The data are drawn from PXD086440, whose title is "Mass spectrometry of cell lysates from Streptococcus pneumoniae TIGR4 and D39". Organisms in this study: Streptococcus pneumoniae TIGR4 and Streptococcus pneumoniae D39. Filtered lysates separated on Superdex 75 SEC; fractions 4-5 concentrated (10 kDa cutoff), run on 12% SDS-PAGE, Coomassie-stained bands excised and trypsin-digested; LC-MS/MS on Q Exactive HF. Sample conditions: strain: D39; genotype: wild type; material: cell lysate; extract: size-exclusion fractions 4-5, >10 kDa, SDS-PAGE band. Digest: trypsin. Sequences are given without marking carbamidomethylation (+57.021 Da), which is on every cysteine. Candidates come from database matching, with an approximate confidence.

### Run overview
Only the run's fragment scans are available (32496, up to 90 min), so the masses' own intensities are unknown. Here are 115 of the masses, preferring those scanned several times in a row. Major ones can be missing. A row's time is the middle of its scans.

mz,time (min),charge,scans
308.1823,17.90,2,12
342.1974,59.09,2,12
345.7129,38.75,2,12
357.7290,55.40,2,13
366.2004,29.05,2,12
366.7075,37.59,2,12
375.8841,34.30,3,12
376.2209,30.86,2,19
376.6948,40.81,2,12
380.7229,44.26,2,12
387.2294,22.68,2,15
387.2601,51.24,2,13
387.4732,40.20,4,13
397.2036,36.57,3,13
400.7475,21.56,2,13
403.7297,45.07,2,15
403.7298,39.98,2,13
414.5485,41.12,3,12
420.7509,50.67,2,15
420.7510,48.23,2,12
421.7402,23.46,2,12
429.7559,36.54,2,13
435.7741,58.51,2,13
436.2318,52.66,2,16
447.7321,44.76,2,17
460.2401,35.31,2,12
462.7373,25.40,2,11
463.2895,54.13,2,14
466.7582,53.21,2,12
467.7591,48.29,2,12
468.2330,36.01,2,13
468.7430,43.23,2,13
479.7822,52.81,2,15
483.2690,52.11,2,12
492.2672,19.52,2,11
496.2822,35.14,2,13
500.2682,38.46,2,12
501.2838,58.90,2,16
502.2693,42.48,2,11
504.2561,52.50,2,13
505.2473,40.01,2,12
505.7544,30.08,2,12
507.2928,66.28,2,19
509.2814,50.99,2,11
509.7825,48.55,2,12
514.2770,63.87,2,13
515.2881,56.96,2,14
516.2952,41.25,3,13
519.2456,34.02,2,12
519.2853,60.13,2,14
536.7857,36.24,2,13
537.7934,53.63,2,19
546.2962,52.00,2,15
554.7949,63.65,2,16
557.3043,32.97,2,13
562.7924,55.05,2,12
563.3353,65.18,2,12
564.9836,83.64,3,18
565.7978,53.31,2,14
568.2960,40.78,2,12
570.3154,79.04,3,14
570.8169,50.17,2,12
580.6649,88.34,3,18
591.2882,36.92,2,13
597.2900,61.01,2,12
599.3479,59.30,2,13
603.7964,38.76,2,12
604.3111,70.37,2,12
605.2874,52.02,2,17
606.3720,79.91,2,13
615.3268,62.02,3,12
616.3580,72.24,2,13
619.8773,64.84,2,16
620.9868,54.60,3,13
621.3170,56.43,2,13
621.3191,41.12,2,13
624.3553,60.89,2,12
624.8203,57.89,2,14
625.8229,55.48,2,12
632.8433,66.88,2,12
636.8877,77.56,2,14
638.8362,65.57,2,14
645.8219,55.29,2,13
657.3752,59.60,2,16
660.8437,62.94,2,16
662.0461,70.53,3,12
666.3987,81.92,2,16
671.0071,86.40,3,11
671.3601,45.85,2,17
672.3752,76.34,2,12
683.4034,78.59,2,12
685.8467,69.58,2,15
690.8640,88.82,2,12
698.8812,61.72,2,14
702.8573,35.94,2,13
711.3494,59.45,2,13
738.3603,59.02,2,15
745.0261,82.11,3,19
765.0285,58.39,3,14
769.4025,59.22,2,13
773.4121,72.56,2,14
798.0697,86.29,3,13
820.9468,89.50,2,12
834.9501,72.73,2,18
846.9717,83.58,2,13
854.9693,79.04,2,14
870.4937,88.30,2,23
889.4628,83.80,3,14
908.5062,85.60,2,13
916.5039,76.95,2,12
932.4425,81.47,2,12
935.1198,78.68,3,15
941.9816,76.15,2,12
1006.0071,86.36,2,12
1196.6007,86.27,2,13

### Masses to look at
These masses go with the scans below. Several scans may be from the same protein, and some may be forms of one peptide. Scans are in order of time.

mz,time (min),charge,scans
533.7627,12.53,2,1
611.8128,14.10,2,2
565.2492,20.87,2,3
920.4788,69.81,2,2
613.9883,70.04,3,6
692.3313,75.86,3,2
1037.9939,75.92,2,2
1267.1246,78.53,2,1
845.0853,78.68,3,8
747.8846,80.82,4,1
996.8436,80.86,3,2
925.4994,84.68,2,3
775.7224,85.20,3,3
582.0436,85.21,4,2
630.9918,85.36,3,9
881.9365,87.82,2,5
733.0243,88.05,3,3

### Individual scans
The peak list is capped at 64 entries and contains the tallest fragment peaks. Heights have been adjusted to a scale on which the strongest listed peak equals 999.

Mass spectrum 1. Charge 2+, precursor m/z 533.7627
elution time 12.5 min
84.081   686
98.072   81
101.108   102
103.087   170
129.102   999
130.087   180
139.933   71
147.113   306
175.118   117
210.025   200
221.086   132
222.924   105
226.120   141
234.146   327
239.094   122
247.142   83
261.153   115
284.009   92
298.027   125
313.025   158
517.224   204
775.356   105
Potential peptides:
1) KYGQEEANK 85%
Peak assignments: immonium K-NH3 = 84.081, a1 = 101.108, y1-H2O = 129.102, y1-NH3 = 130.087, y1 = 147.113, y2 = 261.153, y7 = 775.356

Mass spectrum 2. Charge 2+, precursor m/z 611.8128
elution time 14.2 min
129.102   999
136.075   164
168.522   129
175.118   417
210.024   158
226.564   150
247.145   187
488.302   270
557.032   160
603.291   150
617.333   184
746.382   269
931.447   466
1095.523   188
Potential peptides:
1) KYGQEEANKR 99%
Peak assignments: immonium Y = 136.075, y1 = 175.118, y4 = 488.302, precursor-NH3++ = 603.291, y5 = 617.333, y6 = 746.382, y8 = 931.447

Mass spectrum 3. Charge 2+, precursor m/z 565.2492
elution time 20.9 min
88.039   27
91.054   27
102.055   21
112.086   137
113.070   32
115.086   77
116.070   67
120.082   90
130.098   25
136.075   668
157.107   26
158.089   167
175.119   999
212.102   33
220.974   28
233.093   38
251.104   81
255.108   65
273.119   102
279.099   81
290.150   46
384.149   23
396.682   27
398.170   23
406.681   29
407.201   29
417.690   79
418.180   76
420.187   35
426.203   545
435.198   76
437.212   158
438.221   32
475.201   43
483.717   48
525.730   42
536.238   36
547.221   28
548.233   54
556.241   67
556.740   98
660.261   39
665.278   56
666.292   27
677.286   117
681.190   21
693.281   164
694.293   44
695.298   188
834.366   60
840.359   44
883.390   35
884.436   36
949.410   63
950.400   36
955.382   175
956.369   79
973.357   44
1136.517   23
Potential peptides:
1) YDREEFDR 99%
Peak assignments: immonium D = 88.039, immonium E = 102.055, immonium R-NH3 = 112.086, immonium F = 120.082, immonium Y = 136.075, y1-H2O = 157.107, y1 = 175.119, a2 = 251.104, y2-NH3 = 273.119, b2 = 279.099, y2 = 290.150, a3 = 407.201, y6-NH3++ = 417.690, b3-NH3 = 418.180, y3-NH3 = 420.187, y6++ = 426.203, b3 = 435.198, y3 = 437.212, y7-NH3++ = 475.201, y7++ = 483.717, b4-NH3 = 547.221, precursor-H2O++ = 556.241, precursor-NH3++ = 556.740, y5-H2O = 677.286, b5 = 693.281, y5 = 695.298, y6-NH3 = 834.366, b6 = 840.359, y7-NH3 = 949.410, b7 = 955.382

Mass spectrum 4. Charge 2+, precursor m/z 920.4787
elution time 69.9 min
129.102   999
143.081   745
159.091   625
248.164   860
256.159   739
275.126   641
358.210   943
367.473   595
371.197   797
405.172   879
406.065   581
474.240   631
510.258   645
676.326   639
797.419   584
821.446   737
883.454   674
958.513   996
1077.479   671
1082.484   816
Potential peptides:
1) AAIDFLNHHFANLQTK 90%
Peak assignments: y1-H2O = 129.102, b2 = 143.081, y2 = 248.164, HH internal = 275.126, y3-H2O = 358.210, b4 = 371.197, b9++ = 510.258, b12++ = 676.326, y7 = 821.446, y8 = 958.513

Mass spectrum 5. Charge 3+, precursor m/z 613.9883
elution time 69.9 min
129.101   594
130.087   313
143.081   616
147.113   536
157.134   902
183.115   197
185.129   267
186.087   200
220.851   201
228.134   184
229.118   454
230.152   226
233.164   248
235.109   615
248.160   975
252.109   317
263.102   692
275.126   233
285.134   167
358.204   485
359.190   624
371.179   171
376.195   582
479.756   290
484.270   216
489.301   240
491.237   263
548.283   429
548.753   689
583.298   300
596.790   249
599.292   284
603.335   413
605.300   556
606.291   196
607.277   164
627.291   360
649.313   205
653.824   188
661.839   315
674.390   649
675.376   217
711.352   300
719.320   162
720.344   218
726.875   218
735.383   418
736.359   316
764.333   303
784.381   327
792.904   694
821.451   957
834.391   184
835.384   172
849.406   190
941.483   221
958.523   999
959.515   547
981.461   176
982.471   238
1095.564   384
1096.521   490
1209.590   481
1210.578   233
The same neutral mass as scan 4, at another charge and at about the same time. Shared peaks include scan 4's b2, y2, y7 and y8.
Potential peptides:
1) AAIDFLNHHFANLQTK 99%
Peak assignments: y1-H2O = 129.101, y1-NH3 = 130.087, b2 = 143.081, y1 = 147.113, AI-CO internal = 157.134, AI internal = 185.129, AN internal = 186.087, LN internal = 228.134, ID internal = 229.118, y2-H2O = 230.152, y2 = 248.160, NH internal = 252.109, DF internal = 263.102, HH internal = 275.126, HF internal = 285.134, y3-H2O = 358.204, y3-NH3 = 359.190, y8++ = 479.756, y4 = 489.301, y9++ = 548.283, y10-NH3++ = 596.790, y5 = 603.335, y10++ = 605.300, y11++ = 661.839, y6 = 674.390, y12-NH3++ = 726.875, y12++ = 735.383, y13-NH3++ = 784.381, y13++ = 792.904, y7 = 821.451, y8-NH3 = 941.483, y8 = 958.523, y9 = 1095.564, y10 = 1209.590

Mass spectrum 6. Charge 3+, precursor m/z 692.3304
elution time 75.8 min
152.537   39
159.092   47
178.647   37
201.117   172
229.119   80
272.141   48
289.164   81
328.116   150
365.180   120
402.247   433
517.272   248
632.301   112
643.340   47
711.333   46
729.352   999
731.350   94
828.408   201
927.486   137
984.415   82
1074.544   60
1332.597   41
Potential peptides:
1) VEADANGWGTFVVPDDIGGR 90%
Peak assignments: immonium W = 159.092, b2 = 229.119, y3-NH3 = 272.141, y3 = 289.164, PDD internal = 328.116, y7++ = 365.180, y4 = 402.247, y5 = 517.272, y6 = 632.301, y7-H2O = 711.333, y7 = 729.352, y8 = 828.408, y9 = 927.486, b10-NH3 = 984.415, y10 = 1074.544

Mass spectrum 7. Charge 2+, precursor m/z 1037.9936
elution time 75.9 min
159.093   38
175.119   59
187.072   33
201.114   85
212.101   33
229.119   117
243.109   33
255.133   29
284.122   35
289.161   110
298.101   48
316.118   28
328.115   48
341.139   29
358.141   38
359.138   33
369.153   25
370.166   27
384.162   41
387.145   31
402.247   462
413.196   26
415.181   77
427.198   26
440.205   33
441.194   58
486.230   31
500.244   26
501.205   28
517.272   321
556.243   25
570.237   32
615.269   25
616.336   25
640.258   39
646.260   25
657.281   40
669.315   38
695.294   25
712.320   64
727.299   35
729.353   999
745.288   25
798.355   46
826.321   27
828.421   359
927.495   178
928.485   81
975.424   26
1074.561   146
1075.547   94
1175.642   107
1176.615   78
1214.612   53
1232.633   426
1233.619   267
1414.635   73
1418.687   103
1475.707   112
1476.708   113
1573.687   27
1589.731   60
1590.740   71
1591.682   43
Same neutral mass as scan 6, at another charge and at about the same time. The peaks in common include scan 6's b2, y3, y4, y5, y7, y8, y9 and y10.
Potential peptides:
1) VEADANGWGTFVVPDDIGGR 99%
Peak assignments: immonium W = 159.093, y1 = 175.119, AD internal = 187.072, b2 = 229.119, ANG internal = 243.109, y3 = 289.161, PDD internal = 328.115, y4 = 402.247, b4 = 415.181, y5-NH3 = 500.244, y5 = 517.272, y6-NH3 = 615.269, b7-NH3 = 640.258, b7 = 657.281, y7-NH3 = 712.320, y7 = 729.353, b8-NH3 = 826.321, y8 = 828.421, y9 = 927.495, y10 = 1074.561, y12-H2O = 1214.612, y12 = 1232.633, y13 = 1418.687, y14 = 1475.707, y14 13C = 1476.708

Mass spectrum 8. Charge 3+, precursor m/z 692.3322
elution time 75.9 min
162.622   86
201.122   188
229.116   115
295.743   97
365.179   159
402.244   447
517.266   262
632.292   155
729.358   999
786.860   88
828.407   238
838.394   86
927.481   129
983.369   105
Same neutral mass as scan 7, in a different charge state and at about the same time. Shared peaks include scan 7's b2, y4, y5, y7, y8 and y9.
Potential peptides:
1) VEADANGWGTFVVPDDIGGR 90%
Peak assignments: a2 = 201.122, b2 = 229.116, y7++ = 365.179, y4 = 402.244, y5 = 517.266, y6 = 632.292, y7 = 729.358, y15-NH3++ = 786.860, y8 = 828.407, y9 = 927.481

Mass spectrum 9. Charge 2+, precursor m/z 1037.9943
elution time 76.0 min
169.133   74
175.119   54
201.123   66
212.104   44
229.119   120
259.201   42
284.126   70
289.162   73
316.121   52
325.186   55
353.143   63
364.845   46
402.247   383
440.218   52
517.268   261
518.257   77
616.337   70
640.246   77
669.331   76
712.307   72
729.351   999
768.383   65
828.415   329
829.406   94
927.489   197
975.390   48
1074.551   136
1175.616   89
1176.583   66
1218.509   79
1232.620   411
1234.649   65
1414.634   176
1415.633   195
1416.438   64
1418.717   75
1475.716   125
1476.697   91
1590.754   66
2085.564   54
The same neutral mass as scan 8, in a different charge state and at about the same time. Recurring here: scan 8's b2, y4, y5, y7, y8 and y9.
Potential peptides:
1) VEADANGWGTFVVPDDIGGR 99%
Peak assignments: y1 = 175.119, a2 = 201.123, b2 = 229.119, y3 = 289.162, y4 = 402.247, y5 = 517.268, b7-NH3 = 640.246, y7 = 729.351, y8 = 828.415, y9 = 927.489, y10 = 1074.551, y11 = 1175.616, y12 = 1232.620, y13 = 1418.717, y14 = 1475.716

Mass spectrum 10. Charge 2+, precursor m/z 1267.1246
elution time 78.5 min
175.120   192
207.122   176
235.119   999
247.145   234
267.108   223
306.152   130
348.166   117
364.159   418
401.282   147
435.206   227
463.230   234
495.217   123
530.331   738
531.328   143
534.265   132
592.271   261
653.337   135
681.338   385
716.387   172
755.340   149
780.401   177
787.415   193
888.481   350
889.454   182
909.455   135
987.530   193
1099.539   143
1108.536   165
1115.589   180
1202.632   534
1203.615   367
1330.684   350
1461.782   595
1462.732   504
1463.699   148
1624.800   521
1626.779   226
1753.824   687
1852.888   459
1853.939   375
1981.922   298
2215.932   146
Potential peptides:
1) FVAPHEVEYMQSQVTAADELIR 99%
Peak assignments: y1 = 175.120, PH-CO internal = 207.122, PH internal = 235.119, b2 = 247.145, HE internal = 267.108, PHE internal = 364.159, y3 = 401.282, PHEV internal = 463.230, HEVE internal = 495.217, y4 = 530.331, PHEVE internal = 592.271, a6 = 653.337, b6 = 681.338, y6 = 716.387, b7 = 780.401, y8 = 888.481, b8 = 909.455, y9 = 987.530, y19-H2O++ = 1099.539, y19++ = 1108.536, y10 = 1115.589, y11 = 1202.632, y12 = 1330.684, y14 = 1624.800, y15 = 1753.824, y16 = 1852.888, y17 = 1981.922

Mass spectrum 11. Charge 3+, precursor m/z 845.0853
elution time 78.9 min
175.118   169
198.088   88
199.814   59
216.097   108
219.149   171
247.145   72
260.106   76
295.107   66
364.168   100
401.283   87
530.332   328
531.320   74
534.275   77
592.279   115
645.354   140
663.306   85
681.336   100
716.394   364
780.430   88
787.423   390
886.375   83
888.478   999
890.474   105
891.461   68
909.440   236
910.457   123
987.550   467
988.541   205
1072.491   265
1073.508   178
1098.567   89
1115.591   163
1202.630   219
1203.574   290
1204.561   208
The same neutral mass as scan 10, at another charge and at about the same time. Shared peaks include scan 10's y1, y3, y4, y6, y8, y9, y10 and y11.
Potential peptides:
1) FVAPHEVEYMQSQVTAADELIR 99%
Peak assignments: y1 = 175.118, QS-H2O internal = 198.088, QS internal = 216.097, a2 = 219.149, b2 = 247.145, MQ internal = 260.106, y3 = 401.283, y4 = 530.332, b5-H2O = 534.275, y5 = 645.354, b6 = 681.336, y6 = 716.394, y7 = 787.423, y8 = 888.478, b8 = 909.440, y9 = 987.550, b9 = 1072.491, y10-NH3 = 1098.567, y10 = 1115.591, y11 = 1202.630, b10 = 1203.574

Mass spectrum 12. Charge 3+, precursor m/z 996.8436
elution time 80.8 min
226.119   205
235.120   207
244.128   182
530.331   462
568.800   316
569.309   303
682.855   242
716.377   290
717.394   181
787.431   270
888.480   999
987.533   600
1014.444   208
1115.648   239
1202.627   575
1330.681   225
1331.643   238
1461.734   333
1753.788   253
Relative to scan 10, this peptide measures about 455.27 Da heavier. The peaks in common include scan 10's y4, y6, y8, y9, y11 and y12.
Potential peptides:
1) VLDKFVAPHEVEYMQSQVTAADELIR 90%
Peak assignments: DK internal = 244.128, y4 = 530.331, b10++ = 568.800, b12++ = 682.855, y6 = 716.377, y7 = 787.431, y8 = 888.480, y9 = 987.533, y11 = 1202.627, y12 = 1330.681, y13 = 1461.734

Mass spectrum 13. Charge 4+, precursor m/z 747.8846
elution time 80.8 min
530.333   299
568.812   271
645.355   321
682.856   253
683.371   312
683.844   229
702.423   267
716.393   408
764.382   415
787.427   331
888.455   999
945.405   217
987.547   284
Same neutral mass as scan 12, at another charge and at about the same time. The peaks in common include that scan's b10++, b12++, y4, y6, y7 and y9.
Potential peptides:
1) VLDKFVAPHEVEYMQSQVTAADELIR 90%
Peak assignments: y4 = 530.333, b10++ = 568.812, y5 = 645.355, b12++ = 682.856, b6 = 702.423, y6 = 716.393, b13++ = 764.382, y7 = 787.427, y9 = 987.547

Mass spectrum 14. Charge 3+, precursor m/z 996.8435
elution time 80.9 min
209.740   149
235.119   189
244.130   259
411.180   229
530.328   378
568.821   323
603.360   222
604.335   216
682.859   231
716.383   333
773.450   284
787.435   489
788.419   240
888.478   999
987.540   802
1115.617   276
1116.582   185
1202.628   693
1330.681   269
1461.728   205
Same precursor as scan 12 and at about the same time. Recurring here: scan 12's y4, y6, y7, y8, y9, y11, y12 and y13.
Potential peptides:
1) VLDKFVAPHEVEYMQSQVTAADELIR 90%
Peak assignments: PH internal = 235.119, y4 = 530.328, b5 = 603.360, b12++ = 682.859, y6 = 716.383, b7 = 773.450, y7 = 787.435, y8 = 888.478, y9 = 987.540, y10 = 1115.617, y11 = 1202.628, y12 = 1330.681, y13 = 1461.728

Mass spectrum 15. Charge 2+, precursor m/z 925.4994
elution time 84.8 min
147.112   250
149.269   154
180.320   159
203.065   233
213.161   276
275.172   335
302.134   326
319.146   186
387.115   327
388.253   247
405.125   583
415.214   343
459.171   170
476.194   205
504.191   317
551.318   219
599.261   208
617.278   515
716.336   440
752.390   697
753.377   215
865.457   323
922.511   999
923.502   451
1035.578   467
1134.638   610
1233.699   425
Potential peptides:
1) SDSDVLVVIGIGGSYLGAK 99%
Peak assignments: y1 = 147.112, b2 = 203.065, VL internal = 213.161, y3 = 275.172, SDV internal = 302.134, b4-H2O = 387.115, y4 = 388.253, b4 = 405.125, SDVL internal = 415.214, a5 = 476.194, b5 = 504.191, y5 = 551.318, b6-H2O = 599.261, b6 = 617.278, b7 = 716.336, y8 = 752.390, y10 = 922.511, y11 = 1035.578, y12 = 1134.638, y13 = 1233.699

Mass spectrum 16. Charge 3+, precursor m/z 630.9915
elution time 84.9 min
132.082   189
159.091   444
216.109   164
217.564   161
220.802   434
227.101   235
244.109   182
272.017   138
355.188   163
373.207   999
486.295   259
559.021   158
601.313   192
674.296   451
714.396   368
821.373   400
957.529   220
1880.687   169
Potential peptides:
1) KGTGAGSDFLGWLDLPEK 90%
Peak assignments: immonium W = 159.091, PE internal = 227.101, y3-H2O = 355.188, y3 = 373.207, y4 = 486.295, y5 = 601.313, b8 = 674.296, y6 = 714.396, b9 = 821.373

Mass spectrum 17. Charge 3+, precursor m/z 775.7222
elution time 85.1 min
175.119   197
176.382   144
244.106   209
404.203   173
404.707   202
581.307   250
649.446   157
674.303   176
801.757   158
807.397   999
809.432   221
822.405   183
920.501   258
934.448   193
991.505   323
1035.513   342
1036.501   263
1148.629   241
Compared with scan 16, this peptide measures about 434.19 Da heavier. The peaks in common include that scan's b8. Shifted by that mass: that scan's y3 to 807.397 (y6 here), y4 to 920.501 (y7 here), y5 to 1035.513 (y8 here).
Potential peptides:
1) KGTGAGSDFLGWLDLPEKYDR 90%
Peak assignments: y1 = 175.119, GW internal = 244.106, y6++ = 404.203, y4 = 581.307, b8 = 674.303, y6 = 807.397, y7 = 920.501, b10 = 934.448, y17++ = 991.505, y8 = 1035.513

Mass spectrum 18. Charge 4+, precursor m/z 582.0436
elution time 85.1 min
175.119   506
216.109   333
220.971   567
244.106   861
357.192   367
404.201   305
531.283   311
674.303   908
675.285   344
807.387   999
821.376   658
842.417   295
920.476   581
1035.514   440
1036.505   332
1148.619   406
Same neutral mass as scan 17, at another charge and at about the same time. Shared peaks include that scan's b8, y1, y6, y6++ and y8.
Potential peptides:
1) KGTGAGSDFLGWLDLPEKYDR 90%
Peak assignments: y1 = 175.119, GW internal = 244.106, LGW internal = 357.192, y6++ = 404.201, b8 = 674.303, y6 = 807.387, b9 = 821.376, y7 = 920.476, y8 = 1035.514

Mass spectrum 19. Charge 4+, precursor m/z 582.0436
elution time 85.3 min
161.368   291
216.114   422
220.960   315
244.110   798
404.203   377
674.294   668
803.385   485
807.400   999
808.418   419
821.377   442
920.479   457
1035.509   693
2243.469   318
The same precursor as scan 18 and at about the same time. Recurring here: that scan's b9, y6, y6++, y7 and y8.
Potential peptides:
1) KGTGAGSDFLGWLDLPEKYDR 90%
Peak assignments: y6++ = 404.203, y6 = 807.400, b9 = 821.377, y7 = 920.479, y8 = 1035.509

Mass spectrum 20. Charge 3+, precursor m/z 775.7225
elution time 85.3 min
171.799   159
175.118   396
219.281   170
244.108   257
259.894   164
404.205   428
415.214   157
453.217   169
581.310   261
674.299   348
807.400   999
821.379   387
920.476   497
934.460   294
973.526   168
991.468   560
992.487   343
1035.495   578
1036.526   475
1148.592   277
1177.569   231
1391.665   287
Same neutral mass as scan 18, in a different charge state and at about the same time. Recurring here: that scan's b8, b9, y1, y6, y6++, y7 and y8.
Potential peptides:
1) KGTGAGSDFLGWLDLPEKYDR 99%
Peak assignments: y1 = 175.118, GW internal = 244.108, y6++ = 404.205, y3 = 453.217, y4 = 581.310, b8 = 674.299, y6 = 807.400, b9 = 821.379, y7 = 920.476, b10 = 934.460, b11 = 991.468, y8 = 1035.495, y9 = 1148.592, b12 = 1177.569

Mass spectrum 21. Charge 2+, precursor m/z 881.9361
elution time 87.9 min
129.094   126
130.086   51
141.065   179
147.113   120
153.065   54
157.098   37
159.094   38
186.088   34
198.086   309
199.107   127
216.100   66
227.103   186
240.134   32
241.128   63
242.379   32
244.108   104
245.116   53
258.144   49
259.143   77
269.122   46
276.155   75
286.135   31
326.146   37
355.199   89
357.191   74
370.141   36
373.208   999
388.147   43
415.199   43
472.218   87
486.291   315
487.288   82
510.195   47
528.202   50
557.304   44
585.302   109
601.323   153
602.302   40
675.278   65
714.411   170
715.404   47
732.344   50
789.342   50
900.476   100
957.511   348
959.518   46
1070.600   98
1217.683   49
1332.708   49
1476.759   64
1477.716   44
Against scan 16, this peptide measures about 128.10 Da lighter. Shared peaks include scan 16's y3, y4, y5 and y6.
Potential peptides:
1) GTGAGSDFLGWLDLPEK 99%
Peak assignments: y1-NH3 = 130.086, b2-H2O = 141.065, y1 = 147.113, immonium W = 159.094, GAG internal = 186.088, b3-H2O = 198.086, b3 = 216.100, PE internal = 227.103, GW internal = 244.108, y2-H2O = 258.144, b4-H2O = 269.122, y2 = 276.155, b5-H2O = 326.146, y3-H2O = 355.199, y3 = 373.208, WLD internal = 415.199, y4 = 486.291, b7-H2O = 528.202, y5 = 601.323, b8-H2O = 675.278, y6 = 714.411, y7 = 900.476, y8 = 957.511, y9 = 1070.600, y10 = 1217.683, y11 = 1332.708, y13 = 1476.759

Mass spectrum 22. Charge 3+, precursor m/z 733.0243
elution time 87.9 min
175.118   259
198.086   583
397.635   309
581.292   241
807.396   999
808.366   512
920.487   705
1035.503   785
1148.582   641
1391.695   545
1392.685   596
Compared with scan 17, the neutral mass is about 128.09 Da lighter. Recurring here: that scan's y1, y6, y7 and y8.
Potential peptides:
1) GTGAGSDFLGWLDLPEKYDR 90%
Peak assignments: y1 = 175.118, b3-H2O = 198.086, y6 = 807.396, y7 = 920.487, y8 = 1035.503, y9 = 1148.582, y11 = 1391.695

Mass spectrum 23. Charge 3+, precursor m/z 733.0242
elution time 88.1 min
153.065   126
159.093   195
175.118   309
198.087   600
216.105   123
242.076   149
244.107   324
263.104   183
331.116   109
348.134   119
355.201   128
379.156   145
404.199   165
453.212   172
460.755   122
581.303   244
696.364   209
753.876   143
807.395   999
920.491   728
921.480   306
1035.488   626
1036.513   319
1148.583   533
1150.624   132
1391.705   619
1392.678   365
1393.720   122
The same precursor as scan 22 and at about the same time. Recurring here: that scan's y1, y6, y7, y9 and y11.
Potential peptides:
1) GTGAGSDFLGWLDLPEKYDR 90%
Peak assignments: immonium W = 159.093, y1 = 175.118, b3-H2O = 198.087, GW internal = 244.107, DF internal = 263.104, y6++ = 404.199, y3 = 453.212, y4 = 581.303, y11++ = 696.364, y6 = 807.395, y7 = 920.491, y9 = 1148.583, y11 = 1391.705

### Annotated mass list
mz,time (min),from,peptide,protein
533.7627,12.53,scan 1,KYGQEEANK,pgi
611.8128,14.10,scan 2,KYGQEEANKR,pgi
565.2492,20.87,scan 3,YDREEFDR,pgi
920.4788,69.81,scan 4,AAIDFLNHHFANLQTK,pgi
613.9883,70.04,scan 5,AAIDFLNHHFANLQTK,pgi
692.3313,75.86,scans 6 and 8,VEADANGWGTFVVPDDIGGR,pgi
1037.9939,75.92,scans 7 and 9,VEADANGWGTFVVPDDIGGR,pgi
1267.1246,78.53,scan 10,FVAPHEVEYMQSQVTAADELIR,pgi
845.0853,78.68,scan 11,FVAPHEVEYMQSQVTAADELIR,pgi
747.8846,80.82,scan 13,VLDKFVAPHEVEYMQSQVTAADELIR,pgi
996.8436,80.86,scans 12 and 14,VLDKFVAPHEVEYMQSQVTAADELIR,pgi
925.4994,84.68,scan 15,SDSDVLVVIGIGGSYLGAK,pgi
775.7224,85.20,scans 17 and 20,KGTGAGSDFLGWLDLPEKYDR,pgi
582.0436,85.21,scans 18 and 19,KGTGAGSDFLGWLDLPEKYDR,pgi
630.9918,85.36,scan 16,KGTGAGSDFLGWLDLPEK,pgi
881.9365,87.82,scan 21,GTGAGSDFLGWLDLPEK,pgi
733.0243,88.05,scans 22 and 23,GTGAGSDFLGWLDLPEKYDR,pgi

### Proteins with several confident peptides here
- Scans 1, 2, 3, 4, 5, 6, 7, 8, 9, 10, 11, 12, 13, 14, 15, 16, 17, 18, 19, 20, 21, 22 and 23: 12 peptides of Glucose-6-phosphate isomerase (pgi, Q04IA2). These scans cover residues 11-62, 72-106, 166-175 and 189-208 of its 449 residues.